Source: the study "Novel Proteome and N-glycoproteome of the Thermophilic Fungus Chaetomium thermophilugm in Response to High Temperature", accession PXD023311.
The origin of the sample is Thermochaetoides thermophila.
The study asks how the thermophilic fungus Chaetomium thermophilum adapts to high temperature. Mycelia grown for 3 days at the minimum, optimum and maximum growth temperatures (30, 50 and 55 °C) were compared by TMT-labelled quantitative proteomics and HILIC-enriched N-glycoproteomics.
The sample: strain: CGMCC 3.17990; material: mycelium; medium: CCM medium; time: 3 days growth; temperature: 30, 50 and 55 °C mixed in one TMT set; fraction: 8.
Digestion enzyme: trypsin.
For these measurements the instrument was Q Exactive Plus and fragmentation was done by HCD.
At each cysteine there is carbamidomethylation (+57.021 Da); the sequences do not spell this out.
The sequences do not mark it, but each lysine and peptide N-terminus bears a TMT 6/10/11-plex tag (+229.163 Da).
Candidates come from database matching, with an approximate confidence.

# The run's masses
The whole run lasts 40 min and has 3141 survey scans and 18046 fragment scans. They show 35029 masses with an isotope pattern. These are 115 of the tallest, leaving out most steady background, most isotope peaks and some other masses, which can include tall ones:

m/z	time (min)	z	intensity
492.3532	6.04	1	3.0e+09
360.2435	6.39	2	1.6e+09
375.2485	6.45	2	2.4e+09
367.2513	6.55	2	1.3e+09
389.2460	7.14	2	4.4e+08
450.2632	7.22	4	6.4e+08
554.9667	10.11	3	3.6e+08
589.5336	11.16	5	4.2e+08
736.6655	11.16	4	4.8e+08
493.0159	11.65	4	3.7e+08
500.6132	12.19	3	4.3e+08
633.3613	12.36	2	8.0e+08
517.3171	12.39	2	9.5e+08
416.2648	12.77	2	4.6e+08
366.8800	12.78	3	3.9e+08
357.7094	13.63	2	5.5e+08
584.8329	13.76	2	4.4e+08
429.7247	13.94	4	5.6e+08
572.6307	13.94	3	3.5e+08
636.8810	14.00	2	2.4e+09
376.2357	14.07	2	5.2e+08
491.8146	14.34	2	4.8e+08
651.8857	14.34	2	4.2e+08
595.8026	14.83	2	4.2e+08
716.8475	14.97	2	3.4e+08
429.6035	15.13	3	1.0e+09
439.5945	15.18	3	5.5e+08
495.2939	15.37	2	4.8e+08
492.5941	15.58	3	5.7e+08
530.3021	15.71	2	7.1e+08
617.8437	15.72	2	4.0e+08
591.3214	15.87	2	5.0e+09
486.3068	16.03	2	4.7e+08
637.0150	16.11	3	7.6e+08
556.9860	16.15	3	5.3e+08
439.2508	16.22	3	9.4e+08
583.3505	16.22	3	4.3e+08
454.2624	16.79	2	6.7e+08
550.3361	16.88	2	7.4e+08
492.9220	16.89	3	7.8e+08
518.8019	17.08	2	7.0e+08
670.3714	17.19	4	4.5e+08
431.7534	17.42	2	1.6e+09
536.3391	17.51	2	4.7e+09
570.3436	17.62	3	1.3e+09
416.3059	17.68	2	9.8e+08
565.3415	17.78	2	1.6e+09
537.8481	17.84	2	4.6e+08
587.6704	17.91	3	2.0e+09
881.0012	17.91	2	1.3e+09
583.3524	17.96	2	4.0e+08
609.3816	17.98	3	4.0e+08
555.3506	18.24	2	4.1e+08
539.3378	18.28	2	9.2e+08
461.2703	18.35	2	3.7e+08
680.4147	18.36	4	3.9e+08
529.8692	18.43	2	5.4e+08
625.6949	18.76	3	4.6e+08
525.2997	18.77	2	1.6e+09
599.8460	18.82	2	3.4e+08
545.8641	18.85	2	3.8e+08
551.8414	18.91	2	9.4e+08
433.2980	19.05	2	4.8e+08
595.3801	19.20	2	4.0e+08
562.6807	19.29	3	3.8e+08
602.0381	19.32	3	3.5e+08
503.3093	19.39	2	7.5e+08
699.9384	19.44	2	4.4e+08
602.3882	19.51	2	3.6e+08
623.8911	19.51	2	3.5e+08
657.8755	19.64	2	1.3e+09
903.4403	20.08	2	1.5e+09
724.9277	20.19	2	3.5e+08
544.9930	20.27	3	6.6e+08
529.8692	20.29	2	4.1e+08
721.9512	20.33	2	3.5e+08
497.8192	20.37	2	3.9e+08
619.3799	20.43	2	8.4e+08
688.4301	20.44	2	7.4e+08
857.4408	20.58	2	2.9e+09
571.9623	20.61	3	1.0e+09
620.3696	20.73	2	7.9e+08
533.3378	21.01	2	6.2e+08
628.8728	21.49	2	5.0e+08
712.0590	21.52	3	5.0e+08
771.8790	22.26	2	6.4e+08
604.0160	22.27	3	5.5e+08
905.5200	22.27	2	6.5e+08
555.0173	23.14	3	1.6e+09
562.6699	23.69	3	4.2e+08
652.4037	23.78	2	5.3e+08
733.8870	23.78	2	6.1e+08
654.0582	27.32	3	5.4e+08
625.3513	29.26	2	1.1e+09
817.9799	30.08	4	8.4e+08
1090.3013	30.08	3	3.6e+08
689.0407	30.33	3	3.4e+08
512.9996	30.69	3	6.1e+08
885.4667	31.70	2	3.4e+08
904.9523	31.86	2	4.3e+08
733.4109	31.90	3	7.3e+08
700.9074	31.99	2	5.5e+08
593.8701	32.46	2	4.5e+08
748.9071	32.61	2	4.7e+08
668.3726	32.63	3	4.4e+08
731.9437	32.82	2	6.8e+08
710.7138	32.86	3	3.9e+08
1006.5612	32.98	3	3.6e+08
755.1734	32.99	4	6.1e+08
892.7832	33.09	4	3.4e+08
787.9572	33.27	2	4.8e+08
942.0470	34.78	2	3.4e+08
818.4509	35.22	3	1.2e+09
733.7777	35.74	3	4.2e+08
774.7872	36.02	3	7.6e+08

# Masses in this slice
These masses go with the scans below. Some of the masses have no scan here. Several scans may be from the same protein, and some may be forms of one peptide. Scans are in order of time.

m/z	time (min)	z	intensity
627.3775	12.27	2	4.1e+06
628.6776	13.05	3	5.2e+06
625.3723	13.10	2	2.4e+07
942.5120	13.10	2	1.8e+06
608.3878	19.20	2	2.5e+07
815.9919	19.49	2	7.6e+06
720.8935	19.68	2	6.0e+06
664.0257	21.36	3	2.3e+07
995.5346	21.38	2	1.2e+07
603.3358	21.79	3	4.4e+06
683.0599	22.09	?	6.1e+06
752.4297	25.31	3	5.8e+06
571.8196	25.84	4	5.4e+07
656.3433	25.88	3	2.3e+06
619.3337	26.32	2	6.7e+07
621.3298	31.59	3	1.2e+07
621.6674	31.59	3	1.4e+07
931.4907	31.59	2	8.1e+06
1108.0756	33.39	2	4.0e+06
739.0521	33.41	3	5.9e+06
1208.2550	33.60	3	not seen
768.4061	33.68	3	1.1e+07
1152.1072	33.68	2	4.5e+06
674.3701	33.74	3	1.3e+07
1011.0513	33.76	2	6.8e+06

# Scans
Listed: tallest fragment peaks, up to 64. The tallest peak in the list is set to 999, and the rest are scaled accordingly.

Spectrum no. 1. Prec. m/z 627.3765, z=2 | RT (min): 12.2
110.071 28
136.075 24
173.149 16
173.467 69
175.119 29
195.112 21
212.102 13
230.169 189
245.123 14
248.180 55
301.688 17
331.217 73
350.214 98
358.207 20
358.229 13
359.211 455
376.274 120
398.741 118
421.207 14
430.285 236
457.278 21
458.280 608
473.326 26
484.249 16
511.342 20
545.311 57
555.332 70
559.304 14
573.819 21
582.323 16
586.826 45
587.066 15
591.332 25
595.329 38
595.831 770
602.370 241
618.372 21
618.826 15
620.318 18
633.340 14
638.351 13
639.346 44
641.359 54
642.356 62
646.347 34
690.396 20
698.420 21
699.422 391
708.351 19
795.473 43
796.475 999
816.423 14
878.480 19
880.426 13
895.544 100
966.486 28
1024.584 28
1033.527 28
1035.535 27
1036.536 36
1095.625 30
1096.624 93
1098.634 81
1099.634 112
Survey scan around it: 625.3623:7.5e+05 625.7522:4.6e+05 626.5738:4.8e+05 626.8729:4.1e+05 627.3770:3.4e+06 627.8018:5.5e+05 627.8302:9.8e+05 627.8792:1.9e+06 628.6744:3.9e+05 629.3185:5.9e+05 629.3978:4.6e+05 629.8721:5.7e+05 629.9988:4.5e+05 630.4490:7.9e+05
ID: EVPPPEK
Reliability: highly likely
Runners-up: none in contention
Source protein: Association with the SNF1 complex (ASC) domain-containing protein (CTHT_0067750, G0SGV9, Chaetomium thermophilum)
Annotation:
376.274	y1
602.370	y3
699.422	y4
350.214	y4++
796.475	y5
398.741	y5++
895.544	y6
359.211	b1
458.280	b2
555.332	b3
878.480	b6
331.217	a1
430.285	a2
618.372	p-H2O++
195.112	PP internal
421.207	PPPE internal
230.169	intact tag

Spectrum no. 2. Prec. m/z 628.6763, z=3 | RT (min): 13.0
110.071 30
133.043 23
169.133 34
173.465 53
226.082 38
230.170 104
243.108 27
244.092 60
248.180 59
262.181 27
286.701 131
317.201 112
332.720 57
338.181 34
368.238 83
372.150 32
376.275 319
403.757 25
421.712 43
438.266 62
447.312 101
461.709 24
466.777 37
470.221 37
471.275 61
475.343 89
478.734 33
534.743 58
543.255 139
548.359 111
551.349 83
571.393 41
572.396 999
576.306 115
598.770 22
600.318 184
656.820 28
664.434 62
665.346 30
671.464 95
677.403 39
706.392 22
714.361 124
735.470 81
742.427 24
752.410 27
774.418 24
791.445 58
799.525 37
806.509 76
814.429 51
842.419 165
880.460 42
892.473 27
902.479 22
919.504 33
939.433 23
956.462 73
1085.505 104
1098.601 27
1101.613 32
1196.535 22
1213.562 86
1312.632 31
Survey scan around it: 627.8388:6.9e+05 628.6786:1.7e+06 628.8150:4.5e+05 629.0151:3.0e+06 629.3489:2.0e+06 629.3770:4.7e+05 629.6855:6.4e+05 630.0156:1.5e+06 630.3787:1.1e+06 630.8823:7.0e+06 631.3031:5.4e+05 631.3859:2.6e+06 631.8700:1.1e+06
ID: SPGENQNEQVPVK
Reliability: almost certain
Runners-up: none in contention
Source protein: Uncharacterized protein (CTHT_0055160, G0SBX7, Chaetomium thermophilum)
Annotation:
376.275	y1
475.343	y2
572.396	y3
286.701	y3++
671.464	y4
799.525	y5
317.201	b1
471.275	b3
600.318	b4
714.361	b5
842.419	b6
956.462	b7
1085.505	b8
1213.562	b9
1312.632	b10
939.433	b7-NH3
1196.535	b9-NH3
814.429	a6
226.082	EN-H2O internal
243.108	NQ internal
244.092	EN internal
372.150	ENQ internal
230.170	intact tag

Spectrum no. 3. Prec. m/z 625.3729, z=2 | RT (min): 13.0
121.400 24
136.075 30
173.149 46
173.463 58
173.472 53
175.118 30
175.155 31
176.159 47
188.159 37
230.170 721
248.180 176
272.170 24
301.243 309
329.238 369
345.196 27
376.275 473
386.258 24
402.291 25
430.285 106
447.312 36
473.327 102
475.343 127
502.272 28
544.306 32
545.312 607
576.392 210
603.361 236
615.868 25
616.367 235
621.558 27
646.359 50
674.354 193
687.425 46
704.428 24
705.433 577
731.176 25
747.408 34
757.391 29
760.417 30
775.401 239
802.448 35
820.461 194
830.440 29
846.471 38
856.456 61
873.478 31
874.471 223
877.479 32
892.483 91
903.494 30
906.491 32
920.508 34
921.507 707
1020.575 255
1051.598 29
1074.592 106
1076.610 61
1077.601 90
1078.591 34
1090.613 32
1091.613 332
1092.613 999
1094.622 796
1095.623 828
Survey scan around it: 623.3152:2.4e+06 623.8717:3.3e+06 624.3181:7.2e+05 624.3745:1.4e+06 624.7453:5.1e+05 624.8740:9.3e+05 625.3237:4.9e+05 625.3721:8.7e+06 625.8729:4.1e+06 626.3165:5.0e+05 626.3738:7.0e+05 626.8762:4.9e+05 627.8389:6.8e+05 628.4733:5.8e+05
ID: VTDETVK
Reliability: almost certain
Runners-up: none in contention
Source protein: Tryptophan--tRNA ligase, cytoplasmic (CTHT_0061760, G0SFE5, Chaetomium thermophilum)
Annotation:
376.275	y1
475.343	y2
576.392	y3
705.433	y4
820.461	y5
921.507	y6
329.238	b1
430.285	b2
545.312	b3
674.354	b4
775.401	b5
874.471	b6
687.425	y4-H2O
802.448	y5-H2O
903.494	y6-H2O
757.391	b5-H2O
856.456	b6-H2O
301.243	a1
402.291	a2
646.359	a4
747.408	a5
846.471	a6
616.367	p-H2O++
230.170	intact tag

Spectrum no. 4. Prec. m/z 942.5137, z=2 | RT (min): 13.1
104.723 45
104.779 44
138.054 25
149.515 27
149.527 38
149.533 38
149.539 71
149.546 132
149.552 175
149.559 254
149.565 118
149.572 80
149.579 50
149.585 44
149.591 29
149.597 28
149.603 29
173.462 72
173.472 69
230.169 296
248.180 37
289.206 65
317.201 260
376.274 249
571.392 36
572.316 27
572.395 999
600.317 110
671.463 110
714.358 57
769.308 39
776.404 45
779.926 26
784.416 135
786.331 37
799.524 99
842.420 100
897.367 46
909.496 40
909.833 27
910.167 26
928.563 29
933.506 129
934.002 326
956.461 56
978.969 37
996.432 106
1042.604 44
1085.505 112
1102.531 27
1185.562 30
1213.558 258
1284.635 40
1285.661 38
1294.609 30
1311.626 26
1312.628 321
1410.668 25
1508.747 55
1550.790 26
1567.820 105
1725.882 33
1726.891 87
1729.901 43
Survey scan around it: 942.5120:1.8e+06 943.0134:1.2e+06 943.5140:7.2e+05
The same neutral mass as scan 2, in a different charge state and at about the same time. Shared peaks include that scan's b7, b8, b9, b10, y1, y3, y4 and y5.
ID: SPGENQNEQVPVK
Reliability: almost certain
Runners-up: none in contention
Source protein: Uncharacterized protein (CTHT_0055160, G0SBX7, Chaetomium thermophilum)
Annotation:
376.274	y1
572.395	y3
671.463	y4
799.524	y5
928.563	y6
1042.604	y7
1567.820	y12
784.416	y12++
317.201	b1
600.317	b4
714.358	b5
842.420	b6
956.461	b7
1085.505	b8
1213.558	b9
1312.628	b10
1508.747	b12
1550.790	y12-NH3
1294.609	b10-H2O
289.206	a1
1185.562	a9
1284.635	a10
933.506	p-H2O++
934.002	p-NH3++
230.169	intact tag

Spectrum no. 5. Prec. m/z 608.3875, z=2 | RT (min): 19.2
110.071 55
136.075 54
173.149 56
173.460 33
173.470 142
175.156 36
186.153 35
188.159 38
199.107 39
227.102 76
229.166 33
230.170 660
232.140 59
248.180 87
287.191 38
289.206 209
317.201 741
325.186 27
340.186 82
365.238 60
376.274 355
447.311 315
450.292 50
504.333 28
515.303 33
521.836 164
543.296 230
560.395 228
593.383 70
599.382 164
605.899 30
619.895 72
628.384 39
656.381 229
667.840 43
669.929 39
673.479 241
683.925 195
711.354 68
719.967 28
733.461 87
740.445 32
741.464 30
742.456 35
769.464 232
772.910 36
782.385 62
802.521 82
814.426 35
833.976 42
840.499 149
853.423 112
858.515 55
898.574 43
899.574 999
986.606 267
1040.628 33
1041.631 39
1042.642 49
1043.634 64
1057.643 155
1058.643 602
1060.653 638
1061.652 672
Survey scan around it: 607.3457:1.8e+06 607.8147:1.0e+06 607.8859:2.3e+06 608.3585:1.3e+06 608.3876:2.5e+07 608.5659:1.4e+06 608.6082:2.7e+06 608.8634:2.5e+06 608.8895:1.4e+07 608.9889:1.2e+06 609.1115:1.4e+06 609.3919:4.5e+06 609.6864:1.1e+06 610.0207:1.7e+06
ID: SPELLAK
Reliability: almost certain
Runners-up: none in contention
Source protein: Cullin-1 (CTHT_0039150, G0S3W8, Chaetomium thermophilum)
Annotation:
376.274	y1
447.311	y2
560.395	y3
673.479	y4
802.521	y5
899.574	y6
450.292	y6++
317.201	b1
543.296	b3
656.381	b4
769.464	b5
840.499	b6
289.206	a1
515.303	a3
628.384	a4
741.464	a5
599.382	p-H2O++
199.107	PE-CO internal
227.102	PE internal
340.186	PEL internal
230.170	intact tag

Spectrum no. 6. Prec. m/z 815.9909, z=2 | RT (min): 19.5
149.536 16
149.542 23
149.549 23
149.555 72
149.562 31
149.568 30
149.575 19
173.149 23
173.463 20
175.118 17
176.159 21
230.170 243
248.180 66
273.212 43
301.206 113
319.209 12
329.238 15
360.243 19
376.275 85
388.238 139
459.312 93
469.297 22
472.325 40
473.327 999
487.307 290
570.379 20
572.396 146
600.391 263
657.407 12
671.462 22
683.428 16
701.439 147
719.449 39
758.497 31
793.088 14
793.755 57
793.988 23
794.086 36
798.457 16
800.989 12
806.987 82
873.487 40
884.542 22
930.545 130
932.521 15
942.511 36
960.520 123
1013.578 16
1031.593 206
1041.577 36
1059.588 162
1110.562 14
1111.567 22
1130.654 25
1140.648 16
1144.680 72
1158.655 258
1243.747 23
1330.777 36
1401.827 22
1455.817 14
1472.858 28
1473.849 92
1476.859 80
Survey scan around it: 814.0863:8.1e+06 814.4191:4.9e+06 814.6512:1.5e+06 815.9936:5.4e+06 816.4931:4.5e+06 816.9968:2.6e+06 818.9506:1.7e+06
ID: ASVITN(deam)GSVVPK
Reliability: highly likely
Runners-up: none in contention
Source protein: Uncharacterized protein (CTHT_0055160, G0SBX7, Chaetomium thermophilum)
Annotation:
376.275	y1
473.327	y2
572.396	y3
671.462	y4
758.497	y5
930.545	y7
1031.593	y8
1144.680	y9
1243.747	y10
1330.777	y11
301.206	b1
388.238	b2
487.307	b3
600.391	b4
701.439	b5
873.487	b7
960.520	b8
1059.588	b9
1158.655	b10
1013.578	y8-H2O
469.297	b3-H2O
683.428	b5-H2O
798.457	b6-H2O
942.511	b8-H2O
1041.577	b9-H2O
1140.648	b10-H2O
273.212	a1
360.243	a2
459.312	a3
932.521	a8
1130.654	a10
806.987	p-H2O++
230.170	intact tag

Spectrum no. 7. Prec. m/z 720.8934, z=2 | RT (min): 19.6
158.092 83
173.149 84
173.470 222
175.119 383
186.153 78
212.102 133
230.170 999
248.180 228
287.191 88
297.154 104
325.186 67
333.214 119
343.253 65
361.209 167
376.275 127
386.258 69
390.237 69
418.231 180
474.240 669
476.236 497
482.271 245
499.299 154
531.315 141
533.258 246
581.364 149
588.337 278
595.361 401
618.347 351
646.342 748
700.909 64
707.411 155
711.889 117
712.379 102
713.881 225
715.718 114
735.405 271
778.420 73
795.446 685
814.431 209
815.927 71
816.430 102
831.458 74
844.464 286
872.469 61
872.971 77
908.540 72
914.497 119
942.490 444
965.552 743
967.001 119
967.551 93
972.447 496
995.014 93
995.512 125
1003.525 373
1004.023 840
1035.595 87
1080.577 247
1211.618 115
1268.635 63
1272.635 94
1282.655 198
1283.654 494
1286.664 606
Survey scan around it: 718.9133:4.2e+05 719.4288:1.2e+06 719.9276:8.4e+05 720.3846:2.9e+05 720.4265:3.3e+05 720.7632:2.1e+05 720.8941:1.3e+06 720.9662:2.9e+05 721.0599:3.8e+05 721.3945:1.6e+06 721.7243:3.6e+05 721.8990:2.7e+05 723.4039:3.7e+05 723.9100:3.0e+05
ID: MDGLPAQPNLR
Reliability: almost certain
Runners-up: none in contention
Source protein: E3 ubiquitin-protein ligase RSP5 (RSP5, G0S9J5, Chaetomium thermophilum)
Annotation:
175.119	y1
499.299	y4
795.446	y7
965.552	y9
1080.577	y10
361.209	b1
476.236	b2
533.258	b3
646.342	b4
814.431	b6
942.490	b7
158.092	y1-NH3
482.271	y4-NH3
778.420	y7-NH3
333.214	a1
618.347	a4
914.497	a7
711.889	p-H2O++
712.379	p-NH3++
297.154	PAQ internal
325.186	PNL internal
230.170	intact tag
Further peaks fit a co-eluting peptide: GMIGFPKPNTADGGQGR [z=3] - b2 418.231, y5 474.240, b3 531.315, b4 588.337, b5 735.405, y10 972.447

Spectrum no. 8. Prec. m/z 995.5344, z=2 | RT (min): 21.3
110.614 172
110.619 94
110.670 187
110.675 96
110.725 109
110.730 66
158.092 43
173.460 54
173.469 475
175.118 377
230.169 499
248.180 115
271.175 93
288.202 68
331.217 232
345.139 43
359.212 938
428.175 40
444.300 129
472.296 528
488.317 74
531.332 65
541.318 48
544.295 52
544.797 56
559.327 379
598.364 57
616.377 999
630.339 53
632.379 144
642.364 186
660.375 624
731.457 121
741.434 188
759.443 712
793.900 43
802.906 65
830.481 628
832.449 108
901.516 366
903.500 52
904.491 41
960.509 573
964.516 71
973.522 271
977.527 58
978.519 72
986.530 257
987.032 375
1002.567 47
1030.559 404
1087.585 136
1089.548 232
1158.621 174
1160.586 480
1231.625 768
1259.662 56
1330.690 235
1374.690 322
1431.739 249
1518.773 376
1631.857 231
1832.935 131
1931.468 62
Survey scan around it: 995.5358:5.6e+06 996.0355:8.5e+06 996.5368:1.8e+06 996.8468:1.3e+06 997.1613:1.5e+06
ID: ELSTVAAEGATDQTVLR
Reliability: almost certain
Runners-up: none in contention
Source protein: Uncharacterized protein (CTHT_0056290, G0SC83, Chaetomium thermophilum)
Annotation:
175.118	y1
288.202	y2
488.317	y4
616.377	y5
832.449	y7
960.509	y9
1089.548	y10
1160.586	y11
1231.625	y12
1330.690	y13
1431.739	y14
1518.773	y15
1631.857	y16
359.212	b1
472.296	b2
559.327	b3
660.375	b4
759.443	b5
830.481	b6
901.516	b7
1030.559	b8
1087.585	b9
1158.621	b10
1259.662	b11
1374.690	b12
158.092	y1-NH3
271.175	y2-NH3
598.364	y5-H2O
541.318	b3-H2O
642.364	b4-H2O
741.434	b5-H2O
331.217	a1
444.300	a2
531.332	a3
632.379	a4
1002.567	a8
986.530	p-H2O++
345.139	TDQ internal
230.169	intact tag
987.032	p-H2O++ M+1

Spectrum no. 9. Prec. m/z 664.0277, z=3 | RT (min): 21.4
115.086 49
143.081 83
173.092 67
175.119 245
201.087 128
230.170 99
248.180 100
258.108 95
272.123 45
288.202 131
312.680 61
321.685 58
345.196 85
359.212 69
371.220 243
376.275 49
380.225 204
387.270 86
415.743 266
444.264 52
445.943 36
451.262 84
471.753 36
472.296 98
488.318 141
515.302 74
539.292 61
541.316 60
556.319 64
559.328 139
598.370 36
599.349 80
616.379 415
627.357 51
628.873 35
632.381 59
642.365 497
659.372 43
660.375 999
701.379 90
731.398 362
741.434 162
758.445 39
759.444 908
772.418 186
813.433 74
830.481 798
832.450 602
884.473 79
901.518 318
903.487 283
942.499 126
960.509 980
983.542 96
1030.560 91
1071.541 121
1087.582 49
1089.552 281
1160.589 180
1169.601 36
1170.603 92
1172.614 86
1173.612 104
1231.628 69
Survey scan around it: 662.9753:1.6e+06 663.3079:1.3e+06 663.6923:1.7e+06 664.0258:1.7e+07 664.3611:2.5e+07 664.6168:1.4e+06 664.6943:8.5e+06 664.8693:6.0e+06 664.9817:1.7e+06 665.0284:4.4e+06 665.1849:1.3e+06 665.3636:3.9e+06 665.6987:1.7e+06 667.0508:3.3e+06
The same neutral mass as scan 8, at another charge and at about the same time. The peaks in common include that scan's y2, y4, y5, y7, y9, y10, y11 and y12.
ID: ELSTVAAEGATDQTVLR
Reliability: almost certain
Runners-up: none in contention
Source protein: Uncharacterized protein (CTHT_0056290, G0SC83, Chaetomium thermophilum)
Annotation:
175.119	y1
288.202	y2
387.270	y3
488.318	y4
616.379	y5
731.398	y6
832.450	y7
903.487	y8
960.509	y9
1089.552	y10
1160.589	y11
1231.628	y12
359.212	b1
472.296	b2
559.328	b3
660.375	b4
759.444	b5
830.481	b6
901.518	b7
1030.560	b8
1087.582	b9
598.370	y5-H2O
599.349	y5-NH3
942.499	y9-H2O
471.753	y9-H2O++
1071.541	y10-H2O
541.316	b3-H2O
642.365	b4-H2O
741.434	b5-H2O
632.381	a4
115.086	AA-CO internal
143.081	AA internal
173.092	AT internal
201.087	AE internal
258.108	AEG internal
272.123	AAE internal
230.170	intact tag

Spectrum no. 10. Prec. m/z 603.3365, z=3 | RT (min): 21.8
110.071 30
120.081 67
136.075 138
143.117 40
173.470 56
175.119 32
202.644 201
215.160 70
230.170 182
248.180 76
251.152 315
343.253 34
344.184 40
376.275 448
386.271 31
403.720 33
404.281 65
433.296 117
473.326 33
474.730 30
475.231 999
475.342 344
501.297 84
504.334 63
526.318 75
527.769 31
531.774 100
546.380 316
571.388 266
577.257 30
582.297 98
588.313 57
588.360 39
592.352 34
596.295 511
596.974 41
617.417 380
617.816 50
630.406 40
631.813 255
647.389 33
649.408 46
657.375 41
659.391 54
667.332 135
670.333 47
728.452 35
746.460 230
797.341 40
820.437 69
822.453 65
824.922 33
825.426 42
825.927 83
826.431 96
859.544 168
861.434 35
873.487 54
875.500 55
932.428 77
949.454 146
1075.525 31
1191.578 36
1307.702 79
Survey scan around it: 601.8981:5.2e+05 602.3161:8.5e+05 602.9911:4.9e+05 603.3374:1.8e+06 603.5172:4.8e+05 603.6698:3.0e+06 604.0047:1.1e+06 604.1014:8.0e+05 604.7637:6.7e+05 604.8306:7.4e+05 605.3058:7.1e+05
ID: RDGEFDIEAAVK
Reliability: almost certain
Runners-up: none in contention
Source protein: Ribokinase (CTHT_0030580, G0S3T6, Chaetomium thermophilum)
Annotation:
376.275	y1
475.342	y2
546.380	y3
617.417	y4
746.460	y5
859.544	y6
1307.702	y10
386.271	b1
501.297	b2
251.152	b2++
344.184	b4++
949.454	b6
475.231	b6++
531.774	b7++
1191.578	b8
596.295	b8++
631.813	b9++
667.332	b10++
728.452	y5-H2O
670.333	b4-NH3
932.428	b6-NH3
120.081	immonium F
230.170	intact tag
Further peaks fit a co-eluting peptide: TASGIYLPESSVK [z=3] - y4 649.408, b5 659.391, b6 822.453, y6 875.500

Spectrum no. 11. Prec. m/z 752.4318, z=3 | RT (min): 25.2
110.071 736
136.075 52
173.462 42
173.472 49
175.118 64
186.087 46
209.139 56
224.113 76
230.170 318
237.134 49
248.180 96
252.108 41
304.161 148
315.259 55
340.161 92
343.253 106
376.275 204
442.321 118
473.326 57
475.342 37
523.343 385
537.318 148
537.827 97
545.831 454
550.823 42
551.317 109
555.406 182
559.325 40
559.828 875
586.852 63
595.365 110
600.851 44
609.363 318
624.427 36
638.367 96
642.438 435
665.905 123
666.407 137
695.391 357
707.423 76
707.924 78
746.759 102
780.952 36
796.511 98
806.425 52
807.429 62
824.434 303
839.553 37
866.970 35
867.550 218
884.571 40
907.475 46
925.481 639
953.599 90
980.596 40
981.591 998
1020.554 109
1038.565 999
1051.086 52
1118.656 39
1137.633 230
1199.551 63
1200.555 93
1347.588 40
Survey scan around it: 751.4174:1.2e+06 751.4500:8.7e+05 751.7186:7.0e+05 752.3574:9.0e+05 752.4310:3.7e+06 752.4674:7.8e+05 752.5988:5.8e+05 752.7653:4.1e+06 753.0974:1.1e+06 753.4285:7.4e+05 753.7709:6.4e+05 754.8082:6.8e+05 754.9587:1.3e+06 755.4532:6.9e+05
ID: IVLSPGANHVLTEGDFK
Reliability: almost certain
Runners-up: none in contention
Source protein: Ribokinase (CTHT_0030580, G0S3T6, Chaetomium thermophilum)
Annotation:
376.275	y1
523.343	y2
638.367	y3
695.391	y4
824.434	y5
925.481	y6
1038.565	y7
1137.633	y8
807.429	y13++
343.253	b1
442.321	b2
555.406	b3
642.438	b4
796.511	b6
867.550	b7
981.591	b8
1118.656	b9
559.828	b9++
609.363	b10++
665.905	b11++
780.952	b13++
866.970	b15++
806.425	y5-H2O
1020.554	y7-H2O
624.427	b4-H2O
550.823	b9-H2O++
551.317	b9-NH3++
600.851	b10-NH3++
707.423	b12-H2O++
315.259	a1
839.553	a7
953.599	a8
746.759	p-NH3+++
186.087	AN internal
209.139	HV-CO internal
224.113	NH-CO internal
237.134	HV internal
252.108	NH internal
340.161	PGAN internal
110.071	immonium H
230.170	intact tag
666.407	b11++ M+1
707.924	b12-H2O++ M+1

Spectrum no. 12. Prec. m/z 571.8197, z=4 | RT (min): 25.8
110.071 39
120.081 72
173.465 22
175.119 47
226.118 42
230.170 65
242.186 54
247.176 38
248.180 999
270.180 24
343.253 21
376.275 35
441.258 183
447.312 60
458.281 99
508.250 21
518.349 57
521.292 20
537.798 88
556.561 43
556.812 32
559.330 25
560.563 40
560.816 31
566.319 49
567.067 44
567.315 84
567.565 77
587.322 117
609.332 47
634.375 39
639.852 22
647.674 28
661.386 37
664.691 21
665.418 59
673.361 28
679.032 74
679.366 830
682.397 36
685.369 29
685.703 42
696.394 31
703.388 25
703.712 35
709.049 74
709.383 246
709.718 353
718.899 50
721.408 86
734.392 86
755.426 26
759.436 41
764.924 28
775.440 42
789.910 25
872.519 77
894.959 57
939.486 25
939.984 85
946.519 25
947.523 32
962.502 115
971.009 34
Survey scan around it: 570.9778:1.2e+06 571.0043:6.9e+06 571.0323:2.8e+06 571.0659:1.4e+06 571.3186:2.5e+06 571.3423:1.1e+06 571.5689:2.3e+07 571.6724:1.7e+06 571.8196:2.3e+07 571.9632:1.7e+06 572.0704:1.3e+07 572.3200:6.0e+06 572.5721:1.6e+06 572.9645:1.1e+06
ID: not identified
Some peaks fit a peptide that may have been co-isolated: GAYISPQVFAAK [z=3] - y1 376.275, y2 447.312, y3 518.349, b3 521.292, b4 634.375, y4 665.418, b5 721.408, b7 946.519

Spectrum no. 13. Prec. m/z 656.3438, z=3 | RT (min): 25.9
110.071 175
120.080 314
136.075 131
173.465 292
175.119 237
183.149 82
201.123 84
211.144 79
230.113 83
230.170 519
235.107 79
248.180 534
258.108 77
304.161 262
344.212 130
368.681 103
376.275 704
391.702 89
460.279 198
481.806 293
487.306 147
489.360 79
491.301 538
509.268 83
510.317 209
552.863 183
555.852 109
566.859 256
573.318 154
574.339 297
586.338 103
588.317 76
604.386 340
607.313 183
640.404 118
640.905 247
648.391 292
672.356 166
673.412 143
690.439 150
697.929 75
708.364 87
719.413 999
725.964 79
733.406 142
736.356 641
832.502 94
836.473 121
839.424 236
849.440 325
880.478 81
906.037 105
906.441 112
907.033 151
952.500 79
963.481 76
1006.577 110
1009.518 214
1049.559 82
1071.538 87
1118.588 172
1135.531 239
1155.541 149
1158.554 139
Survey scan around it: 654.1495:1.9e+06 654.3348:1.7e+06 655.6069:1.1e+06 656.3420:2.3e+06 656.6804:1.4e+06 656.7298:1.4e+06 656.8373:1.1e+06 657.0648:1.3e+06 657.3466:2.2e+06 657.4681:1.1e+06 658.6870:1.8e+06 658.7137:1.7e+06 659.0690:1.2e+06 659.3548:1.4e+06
ID: MVM(ox)EIGGN(deam)GIDLDK
Reliability: highly likely
Runners-up: none in contention
Source protein: fumarate reductase (NADH) (CTHT_0054940, G0SBV6, Chaetomium thermophilum)
Annotation:
376.275	y1
491.301	y2
604.386	y3
719.413	y4
832.502	y5
1118.588	y9
460.279	b2
607.313	b3
736.356	b4
849.440	b5
963.481	b7
1135.531	b9
672.356	b4-CH4SO
1071.538	b9-CH4SO
708.364	a4
230.170	intact tag

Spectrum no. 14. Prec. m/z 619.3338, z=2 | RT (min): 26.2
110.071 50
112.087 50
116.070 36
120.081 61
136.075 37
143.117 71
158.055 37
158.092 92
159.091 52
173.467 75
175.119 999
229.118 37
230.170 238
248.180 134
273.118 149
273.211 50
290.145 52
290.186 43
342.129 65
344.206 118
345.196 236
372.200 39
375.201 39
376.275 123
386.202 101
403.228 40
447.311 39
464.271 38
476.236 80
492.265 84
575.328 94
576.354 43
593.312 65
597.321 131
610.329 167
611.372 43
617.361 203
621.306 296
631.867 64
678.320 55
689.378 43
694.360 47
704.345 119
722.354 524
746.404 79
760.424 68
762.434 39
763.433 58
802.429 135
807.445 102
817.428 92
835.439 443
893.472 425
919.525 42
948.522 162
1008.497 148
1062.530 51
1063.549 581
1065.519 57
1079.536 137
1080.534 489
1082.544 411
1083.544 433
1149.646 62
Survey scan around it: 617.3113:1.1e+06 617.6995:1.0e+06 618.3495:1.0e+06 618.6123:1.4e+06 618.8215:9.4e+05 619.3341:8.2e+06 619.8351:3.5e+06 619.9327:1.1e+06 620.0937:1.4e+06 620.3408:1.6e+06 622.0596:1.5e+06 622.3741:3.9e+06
ID: DFETILDR
Reliability: almost certain
Runners-up: none in contention
Source protein: Tryptophan--tRNA ligase, cytoplasmic (CTHT_0061760, G0SFE5, Chaetomium thermophilum)
Annotation:
175.119	y1
290.145	y2
403.228	y3
617.361	y5
746.404	y6
893.472	y7
345.196	b1
492.265	b2
621.306	b3
722.354	b4
835.439	b5
948.522	b6
1063.549	b7
158.092	y1-NH3
273.118	y2-NH3
386.202	y3-NH3
704.345	b4-H2O
817.428	b5-H2O
464.271	a2
593.312	a3
694.360	a4
807.445	a5
610.329	p-H2O++
229.118	LD internal
112.087	immonium R-NH3
120.081	immonium F
230.170	intact tag

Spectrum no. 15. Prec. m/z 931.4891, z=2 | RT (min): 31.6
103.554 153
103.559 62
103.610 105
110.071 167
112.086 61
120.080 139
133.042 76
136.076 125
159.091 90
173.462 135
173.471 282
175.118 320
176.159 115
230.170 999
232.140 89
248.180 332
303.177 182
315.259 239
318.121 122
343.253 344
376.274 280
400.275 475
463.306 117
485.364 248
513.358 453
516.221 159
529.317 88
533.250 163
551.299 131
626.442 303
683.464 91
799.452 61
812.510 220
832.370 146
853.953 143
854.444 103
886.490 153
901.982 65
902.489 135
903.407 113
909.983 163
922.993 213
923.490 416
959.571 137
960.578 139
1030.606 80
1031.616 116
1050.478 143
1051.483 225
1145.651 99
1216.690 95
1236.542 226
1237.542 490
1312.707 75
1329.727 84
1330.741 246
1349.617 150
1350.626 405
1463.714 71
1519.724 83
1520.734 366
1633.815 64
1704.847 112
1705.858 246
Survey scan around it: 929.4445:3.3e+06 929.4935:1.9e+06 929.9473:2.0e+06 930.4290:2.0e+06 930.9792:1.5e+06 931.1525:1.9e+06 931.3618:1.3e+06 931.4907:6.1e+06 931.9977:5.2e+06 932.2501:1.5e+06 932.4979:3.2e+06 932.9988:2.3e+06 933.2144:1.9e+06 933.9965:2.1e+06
ID: LGILGEFAGGANPTCR
Reliability: almost certain
Runners-up: none in contention
Source protein: cellulase (CTHT_0055880, G0SC45, Chaetomium thermophilum)
Annotation:
175.118	y1
533.250	y4
832.370	y8
903.407	y9
1050.478	y10
1236.542	y12
1349.617	y13
1519.724	y15
343.253	b1
400.275	b2
513.358	b3
626.442	b4
683.464	b5
812.510	b6
959.571	b7
1030.606	b8
1329.727	b12
318.121	y2-NH3
516.221	y4-NH3
1312.707	b12-NH3
315.259	a1
485.364	a3
112.086	immonium R-NH3
120.080	immonium F
133.042	immonium C(cam)
230.170	intact tag
960.578	b7 M+1

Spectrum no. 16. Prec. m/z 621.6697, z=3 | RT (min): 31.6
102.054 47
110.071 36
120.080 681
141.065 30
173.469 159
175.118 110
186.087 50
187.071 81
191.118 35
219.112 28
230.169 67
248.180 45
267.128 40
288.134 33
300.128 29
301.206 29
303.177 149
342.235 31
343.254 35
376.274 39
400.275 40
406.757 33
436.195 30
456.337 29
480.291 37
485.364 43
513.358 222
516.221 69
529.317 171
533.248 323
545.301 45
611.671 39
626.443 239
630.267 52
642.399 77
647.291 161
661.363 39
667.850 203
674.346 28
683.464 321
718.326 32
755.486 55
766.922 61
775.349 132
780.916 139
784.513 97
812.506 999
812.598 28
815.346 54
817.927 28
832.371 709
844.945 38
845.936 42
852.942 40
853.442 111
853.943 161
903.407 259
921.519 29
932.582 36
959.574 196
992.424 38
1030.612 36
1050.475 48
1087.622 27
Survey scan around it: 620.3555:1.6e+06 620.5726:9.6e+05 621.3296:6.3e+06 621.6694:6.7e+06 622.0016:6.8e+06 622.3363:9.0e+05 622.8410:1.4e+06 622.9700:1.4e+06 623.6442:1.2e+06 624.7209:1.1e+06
ID: LGILGEFAGGANPTCR selected as M+1
Reliability: highly likely
Runners-up: none in contention
Source protein: cellulase (CTHT_0055880, G0SC45, Chaetomium thermophilum)
Annotation:
175.118	y1
436.195	y3
533.248	y4
267.128	y4++
647.291	y5
718.326	y6
775.349	y7
832.371	y8
903.407	y9
1050.475	y10
343.254	b1
400.275	b2
513.358	b3
626.443	b4
683.464	b5
812.506	b6
959.574	b7
1030.612	b8
1087.622	b9
516.221	y4-NH3
630.267	y5-NH3
815.346	y8-NH3
485.364	a3
784.513	a6
186.087	AN internal
187.071	GE internal
191.118	FA-CO internal
219.112	FA internal
300.128	GGAN internal
102.054	immonium E
120.080	immonium F
230.169	intact tag

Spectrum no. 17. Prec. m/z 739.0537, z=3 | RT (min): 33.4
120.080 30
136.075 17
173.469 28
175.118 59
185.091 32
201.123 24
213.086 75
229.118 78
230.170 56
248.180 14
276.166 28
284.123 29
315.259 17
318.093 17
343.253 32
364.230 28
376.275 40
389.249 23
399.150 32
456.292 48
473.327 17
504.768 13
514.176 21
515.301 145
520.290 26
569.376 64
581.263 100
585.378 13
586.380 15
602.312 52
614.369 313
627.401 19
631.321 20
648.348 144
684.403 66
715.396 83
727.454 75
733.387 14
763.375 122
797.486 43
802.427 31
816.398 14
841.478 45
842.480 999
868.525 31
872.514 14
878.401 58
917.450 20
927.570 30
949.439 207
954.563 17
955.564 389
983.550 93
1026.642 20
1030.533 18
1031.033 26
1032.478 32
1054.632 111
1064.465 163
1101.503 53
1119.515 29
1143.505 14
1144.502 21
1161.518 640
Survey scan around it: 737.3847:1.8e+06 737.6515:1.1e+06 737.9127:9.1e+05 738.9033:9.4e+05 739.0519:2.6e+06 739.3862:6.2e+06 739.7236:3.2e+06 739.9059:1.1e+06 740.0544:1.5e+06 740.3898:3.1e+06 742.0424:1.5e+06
ID: IGDVIDLVPDADDQMLTR
Reliability: almost certain
Runners-up: none in contention
Source protein: E3 ubiquitin-protein ligase RSP5 (RSP5, G0S9J5, Chaetomium thermophilum)
Annotation:
175.118	y1
276.166	y2
389.249	y3
520.290	y4
648.348	y5
763.375	y6
878.401	y7
949.439	y8
1064.465	y9
1161.518	y10
581.263	y10++
343.253	b1
515.301	b3
614.369	b4
727.454	b5
842.480	b6
955.564	b7
1054.632	b8
631.321	y5-NH3
1143.505	y10-H2O
1144.502	y10-NH3
315.259	a1
927.570	a7
1026.642	a8
185.091	PD-CO internal
201.123	ID-CO internal
213.086	PD internal
229.118	ID internal
284.123	PDA internal
399.150	PDAD internal
514.176	PDADD internal
230.170	intact tag

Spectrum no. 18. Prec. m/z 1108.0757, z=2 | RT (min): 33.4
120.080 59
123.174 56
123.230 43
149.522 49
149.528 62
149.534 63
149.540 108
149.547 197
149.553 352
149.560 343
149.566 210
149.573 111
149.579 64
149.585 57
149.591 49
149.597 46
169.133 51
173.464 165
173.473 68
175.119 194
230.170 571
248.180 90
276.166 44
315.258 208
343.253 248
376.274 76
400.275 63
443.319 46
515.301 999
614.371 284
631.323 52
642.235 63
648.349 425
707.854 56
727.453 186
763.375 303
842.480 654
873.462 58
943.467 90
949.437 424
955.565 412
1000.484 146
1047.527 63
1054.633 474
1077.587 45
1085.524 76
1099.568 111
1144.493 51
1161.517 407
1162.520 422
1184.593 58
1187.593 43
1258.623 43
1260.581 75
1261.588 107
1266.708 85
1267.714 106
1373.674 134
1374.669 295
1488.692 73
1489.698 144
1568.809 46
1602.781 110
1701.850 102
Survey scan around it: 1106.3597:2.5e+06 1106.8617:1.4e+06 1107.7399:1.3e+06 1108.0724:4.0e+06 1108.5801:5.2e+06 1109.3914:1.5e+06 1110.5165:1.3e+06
Same neutral mass as scan 17, in a different charge state and at about the same time. Recurring here: scan 17's b7, b8, y1, y2, y5, y6, y8 and y10.
ID: IGDVIDLVPDADDQMLTR
Reliability: almost certain
Runners-up: none in contention
Source protein: E3 ubiquitin-protein ligase RSP5 (RSP5, G0S9J5, Chaetomium thermophilum)
Annotation:
175.119	y1
276.166	y2
648.349	y5
763.375	y6
949.437	y8
1161.517	y10
1260.581	y11
1373.674	y12
1488.692	y13
343.253	b1
400.275	b2
515.301	b3
614.371	b4
727.453	b5
842.480	b6
955.565	b7
1054.633	b8
1266.708	b10
631.323	y5-NH3
1144.493	y10-NH3
315.258	a1
1099.568	p-NH3++
642.235	PDADDQ internal
230.170	intact tag
1162.520	y10 M+1
1261.588	y11 M+1
1267.714	b10 M+1

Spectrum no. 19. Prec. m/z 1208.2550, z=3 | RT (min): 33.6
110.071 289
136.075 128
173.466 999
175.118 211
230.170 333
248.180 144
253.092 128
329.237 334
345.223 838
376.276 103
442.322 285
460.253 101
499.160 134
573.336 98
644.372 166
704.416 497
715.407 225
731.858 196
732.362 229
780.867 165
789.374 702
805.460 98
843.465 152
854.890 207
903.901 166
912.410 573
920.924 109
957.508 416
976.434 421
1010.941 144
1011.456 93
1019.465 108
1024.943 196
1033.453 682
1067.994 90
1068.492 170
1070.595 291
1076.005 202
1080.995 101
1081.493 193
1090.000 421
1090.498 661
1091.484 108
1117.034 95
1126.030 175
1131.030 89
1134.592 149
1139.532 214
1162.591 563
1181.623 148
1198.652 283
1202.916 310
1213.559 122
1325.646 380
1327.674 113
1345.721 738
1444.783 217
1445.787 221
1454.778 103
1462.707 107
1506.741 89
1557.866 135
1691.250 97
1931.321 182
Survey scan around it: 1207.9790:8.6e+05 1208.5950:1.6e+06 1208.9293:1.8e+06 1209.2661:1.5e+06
ID: VIFDTNNEYHDMDQNLVFQLNQAAIDGIR
Reliability: highly likely
Runners-up: none in contention
Source protein: cellulase (CTHT_0055880, G0SC45, Chaetomium thermophilum)
Annotation:
175.118	y1
345.223	y3
460.253	y4
573.336	y5
644.372	y6
715.407	y7
843.465	y8
957.508	y9
1070.595	y10
1198.652	y11
1345.721	y12
1444.783	y13
1557.866	y14
329.237	b1
442.322	b2
704.416	b4
805.460	b5
1162.591	b8
1325.646	b9
1462.707	b10
731.858	b10++
789.374	b11++
854.890	b12++
912.410	b13++
976.434	b14++
1033.453	b15++
1090.000	b16++
1139.532	b17++
1181.623	y11-NH3
780.867	b11-NH3++
903.901	b13-NH3++
1024.943	b15-NH3++
1080.995	b16-H2O++
1081.493	b16-NH3++
1131.030	b17-NH3++
1134.592	a8
253.092	HD internal
499.160	HDMD internal
110.071	immonium H
136.075	immonium Y
230.170	intact tag
732.362	b10++ M+1
1090.498	b16++ M+1
1445.787	y13 M+1

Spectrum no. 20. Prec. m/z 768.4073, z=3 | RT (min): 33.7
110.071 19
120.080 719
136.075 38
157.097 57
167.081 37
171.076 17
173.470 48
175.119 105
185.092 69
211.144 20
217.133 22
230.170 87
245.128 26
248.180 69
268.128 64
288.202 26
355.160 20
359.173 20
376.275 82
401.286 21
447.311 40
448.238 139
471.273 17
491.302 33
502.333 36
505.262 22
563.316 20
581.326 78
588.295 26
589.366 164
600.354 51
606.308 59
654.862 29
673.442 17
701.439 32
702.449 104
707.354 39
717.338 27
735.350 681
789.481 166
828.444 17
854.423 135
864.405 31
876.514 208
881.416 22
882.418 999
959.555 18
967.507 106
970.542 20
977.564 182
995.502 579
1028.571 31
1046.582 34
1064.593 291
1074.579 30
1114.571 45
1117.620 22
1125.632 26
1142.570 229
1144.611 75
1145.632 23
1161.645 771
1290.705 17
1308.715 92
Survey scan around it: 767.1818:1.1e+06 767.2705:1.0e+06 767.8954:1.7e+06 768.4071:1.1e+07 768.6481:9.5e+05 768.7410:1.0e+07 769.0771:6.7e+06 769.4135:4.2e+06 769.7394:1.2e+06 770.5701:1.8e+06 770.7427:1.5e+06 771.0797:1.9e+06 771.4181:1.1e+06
ID: W(diox)GTEFIFPSTSSISTLIR
Reliability: highly likely
Runners-up: none in contention
Source protein: cellulase (CTHT_0055880, G0SC45, Chaetomium thermophilum)
Annotation:
175.119	y1
288.202	y2
401.286	y3
502.333	y4
589.366	y5
702.449	y6
789.481	y7
876.514	y8
977.564	y9
1064.593	y10
1161.645	y11
581.326	y11++
1308.715	y12
654.862	y12++
448.238	b1
505.262	b2
606.308	b3
735.350	b4
882.418	b5
995.502	b6
1142.570	b7
959.555	y9-H2O
1046.582	y10-H2O
1144.611	y11-NH3
1290.705	y12-H2O
588.295	b3-H2O
717.338	b4-H2O
864.405	b5-H2O
707.354	a4
854.423	a5
967.507	a6
1114.571	a7
157.097	PS-CO internal
167.081	PS-H2O internal
185.092	PS internal
217.133	FP-CO internal
245.128	FP internal
120.080	immonium F
230.170	intact tag

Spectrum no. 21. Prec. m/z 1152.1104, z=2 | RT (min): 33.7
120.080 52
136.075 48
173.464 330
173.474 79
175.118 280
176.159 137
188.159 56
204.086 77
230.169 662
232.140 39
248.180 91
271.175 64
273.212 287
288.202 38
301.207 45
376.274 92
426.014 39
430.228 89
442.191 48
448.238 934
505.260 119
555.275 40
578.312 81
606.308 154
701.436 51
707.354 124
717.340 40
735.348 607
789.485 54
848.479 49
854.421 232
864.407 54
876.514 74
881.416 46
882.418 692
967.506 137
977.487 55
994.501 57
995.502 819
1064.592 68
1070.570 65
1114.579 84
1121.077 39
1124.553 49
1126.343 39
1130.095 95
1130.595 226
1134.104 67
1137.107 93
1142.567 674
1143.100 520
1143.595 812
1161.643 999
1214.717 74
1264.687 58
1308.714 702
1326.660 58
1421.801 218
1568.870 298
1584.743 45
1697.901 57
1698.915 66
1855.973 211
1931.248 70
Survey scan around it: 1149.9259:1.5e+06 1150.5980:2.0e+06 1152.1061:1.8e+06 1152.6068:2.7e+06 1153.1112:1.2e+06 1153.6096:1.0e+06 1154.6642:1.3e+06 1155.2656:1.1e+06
The same neutral mass as scan 20, at another charge and at about the same time. Shared peaks include that scan's b7, y1, y2, y7, y8, y10, y11 and y12.
ID: W(diox)GTEFIFPSTSSISTLIR
Reliability: highly likely
Runners-up: none in contention
Source protein: cellulase (CTHT_0055880, G0SC45, Chaetomium thermophilum)
Annotation:
175.118	y1
288.202	y2
789.485	y7
876.514	y8
1064.592	y10
1161.643	y11
1308.714	y12
1421.801	y13
1568.870	y14
1697.901	y15
1855.973	y17
448.238	b1
505.260	b2
606.308	b3
735.348	b4
882.418	b5
995.502	b6
1142.567	b7
1326.660	b9
271.175	y2-NH3
717.340	b4-H2O
864.407	b5-H2O
977.487	b6-H2O
1124.553	b7-H2O
578.312	a3
707.354	a4
854.421	a5
967.506	a6
1114.579	a7
1143.100	p-H2O++
1143.595	p-NH3++
120.080	immonium F
230.169	intact tag
1698.915	y15 M+1

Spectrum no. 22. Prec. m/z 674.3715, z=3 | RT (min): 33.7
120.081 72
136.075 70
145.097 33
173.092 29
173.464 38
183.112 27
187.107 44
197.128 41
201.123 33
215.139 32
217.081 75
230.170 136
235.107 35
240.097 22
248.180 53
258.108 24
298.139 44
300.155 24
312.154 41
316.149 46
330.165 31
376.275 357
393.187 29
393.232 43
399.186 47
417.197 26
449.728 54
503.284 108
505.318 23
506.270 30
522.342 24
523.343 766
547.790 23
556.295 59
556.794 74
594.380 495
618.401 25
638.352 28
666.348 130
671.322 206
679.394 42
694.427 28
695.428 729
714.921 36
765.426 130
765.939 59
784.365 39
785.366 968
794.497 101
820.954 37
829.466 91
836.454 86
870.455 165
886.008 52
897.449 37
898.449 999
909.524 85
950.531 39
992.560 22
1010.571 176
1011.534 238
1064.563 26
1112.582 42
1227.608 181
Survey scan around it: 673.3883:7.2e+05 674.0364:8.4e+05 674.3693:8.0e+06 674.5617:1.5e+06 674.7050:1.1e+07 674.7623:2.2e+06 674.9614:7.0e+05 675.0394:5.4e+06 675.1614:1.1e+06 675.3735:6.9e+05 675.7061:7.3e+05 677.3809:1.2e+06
ID: YYDNIITDVTAFK
Reliability: almost certain
Runners-up: none in contention
Source protein: cellulase (CTHT_0055880, G0SC45, Chaetomium thermophilum)
Annotation:
376.275	y1
523.343	y2
594.380	y3
695.428	y4
794.497	y5
909.524	y6
1010.571	y7
393.232	b1
556.295	b2
671.322	b3
785.366	b4
898.449	b5
1011.534	b6
1112.582	b7
1227.608	b8
992.560	y7-H2O
870.455	a5
145.097	TA-CO internal
173.092	TA internal
183.112	VT-H2O internal
197.128	IT-H2O internal
201.123	VT internal
215.139	IT internal
217.081	TD internal
298.139	TDV-H2O internal
312.154	ITD-H2O internal
316.149	TDV internal
330.165	ITD internal
417.197	TDVT internal
120.081	immonium F
136.075	immonium Y
230.170	intact tag

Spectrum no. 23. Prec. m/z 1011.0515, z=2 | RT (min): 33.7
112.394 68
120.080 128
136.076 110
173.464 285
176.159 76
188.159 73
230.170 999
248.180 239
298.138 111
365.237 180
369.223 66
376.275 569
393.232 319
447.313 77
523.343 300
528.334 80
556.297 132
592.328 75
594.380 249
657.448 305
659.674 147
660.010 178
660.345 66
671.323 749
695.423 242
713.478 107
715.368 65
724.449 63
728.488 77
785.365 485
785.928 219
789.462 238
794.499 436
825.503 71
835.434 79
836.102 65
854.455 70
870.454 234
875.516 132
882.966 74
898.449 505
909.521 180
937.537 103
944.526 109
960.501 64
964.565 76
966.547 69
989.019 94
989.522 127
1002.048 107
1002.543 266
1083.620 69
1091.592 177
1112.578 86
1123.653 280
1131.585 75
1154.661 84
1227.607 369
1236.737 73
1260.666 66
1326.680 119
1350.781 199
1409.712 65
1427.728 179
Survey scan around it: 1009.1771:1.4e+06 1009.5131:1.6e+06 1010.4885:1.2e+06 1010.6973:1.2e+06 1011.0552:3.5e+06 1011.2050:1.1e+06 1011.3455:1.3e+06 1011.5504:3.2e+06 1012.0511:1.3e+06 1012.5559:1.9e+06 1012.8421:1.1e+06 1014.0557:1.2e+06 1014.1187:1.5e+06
Same neutral mass as scan 22, at another charge and at about the same time. Recurring here: scan 22's b7, b8, y1, y2, y3, y4, y5 and y6.
ID: YYDNIITDVTAFK
Reliability: almost certain
Runners-up: none in contention
Source protein: cellulase (CTHT_0055880, G0SC45, Chaetomium thermophilum)
Annotation:
376.275	y1
523.343	y2
594.380	y3
695.423	y4
794.499	y5
909.521	y6
1123.653	y8
1236.737	y9
1350.781	y10
393.232	b1
556.297	b2
671.323	b3
785.365	b4
898.449	b5
1112.578	b7
1227.607	b8
1326.680	b9
1427.728	b10
1409.712	b10-H2O
365.237	a1
870.454	a5
1002.048	p-H2O++
1002.543	p-NH3++
120.080	immonium F
136.076	immonium Y
230.170	intact tag

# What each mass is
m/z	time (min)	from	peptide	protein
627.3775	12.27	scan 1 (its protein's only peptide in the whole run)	EVPPPEK	Association with the SNF1 complex (ASC) domain-containing protein (G0SGV9) (rests on one peptide)
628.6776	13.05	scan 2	SPGENQNEQVPVK	Uncharacterized protein (G0SBX7)
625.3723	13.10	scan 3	VTDETVK	Tryptophan--tRNA ligase, cytoplasmic (G0SFE5)
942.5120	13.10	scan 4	SPGENQNEQVPVK	Uncharacterized protein (G0SBX7)
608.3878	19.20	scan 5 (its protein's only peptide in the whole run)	SPELLAK	Cullin-1 (G0S3W8) (rests on one peptide)
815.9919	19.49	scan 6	ASVITN(deam)GSVVPK	Uncharacterized protein (G0SBX7)
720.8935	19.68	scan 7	MDGLPAQPNLR	RSP5
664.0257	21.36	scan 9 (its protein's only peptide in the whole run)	ELSTVAAEGATDQTVLR	Uncharacterized protein (G0SC83) (rests on one peptide)
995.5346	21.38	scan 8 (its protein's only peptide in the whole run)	ELSTVAAEGATDQTVLR	Uncharacterized protein (G0SC83) (rests on one peptide)
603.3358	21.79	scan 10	RDGEFDIEAAVK	Ribokinase (G0S3T6)
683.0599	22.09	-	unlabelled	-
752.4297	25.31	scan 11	IVLSPGANHVLTEGDFK	Ribokinase (G0S3T6)
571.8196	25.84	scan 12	unlabelled	-
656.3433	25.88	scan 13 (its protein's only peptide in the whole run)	MVM(ox)EIGGN(deam)GIDLDK	fumarate reductase (NADH) (G0SBV6) (rests on one peptide)
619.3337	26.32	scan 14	DFETILDR	Tryptophan--tRNA ligase, cytoplasmic (G0SFE5)
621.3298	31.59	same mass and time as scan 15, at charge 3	LGILGEFAGGANPTCR	cellulase (G0SC45)
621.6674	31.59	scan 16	LGILGEFAGGANPTCR selected as M+1	cellulase (G0SC45)
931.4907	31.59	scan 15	LGILGEFAGGANPTCR	cellulase (G0SC45)
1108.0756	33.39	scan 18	IGDVIDLVPDADDQMLTR	RSP5
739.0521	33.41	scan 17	IGDVIDLVPDADDQMLTR	RSP5
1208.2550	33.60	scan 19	VIFDTNNEYHDMDQNLVFQLNQAAIDGIR	cellulase (G0SC45)
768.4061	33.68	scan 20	W(diox)GTEFIFPSTSSISTLIR	cellulase (G0SC45)
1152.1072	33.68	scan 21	W(diox)GTEFIFPSTSSISTLIR	cellulase (G0SC45)
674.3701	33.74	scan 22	YYDNIITDVTAFK	cellulase (G0SC45)
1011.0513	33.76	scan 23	YYDNIITDVTAFK	cellulase (G0SC45)

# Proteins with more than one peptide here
- Scans 2, 4 and 6: 2 peptides of Uncharacterized protein (CTHT_0055160, G0SBX7, Chaetomium thermophilum). These scans cover residues 218-230 and 332-343 of its 605 residues.
- Scans 3 and 14: 2 peptides of Tryptophan--tRNA ligase, cytoplasmic (CTHT_0061760, G0SFE5, Chaetomium thermophilum). These scans cover residues 83-90 and 395-401 of its 492 residues.
- Scans 7, 17 and 18: 2 peptides of E3 ubiquitin-protein ligase RSP5 (RSP5, G0S9J5, Chaetomium thermophilum). These scans cover residues 7-17 and 101-118 of its 820 residues.
- Scans 10 and 11: 2 peptides of Ribokinase (CTHT_0030580, G0S3T6, Chaetomium thermophilum). These scans cover residues 128-144 and 293-304 of its 330 residues.
- Scans 15, 16, 19, 20, 21, 22 and 23: 4 peptides of cellulase (CTHT_0055880, G0SC45, Chaetomium thermophilum). These scans cover residues 113-130, 186-198, 214-242 and 323-338 of its 385 residues.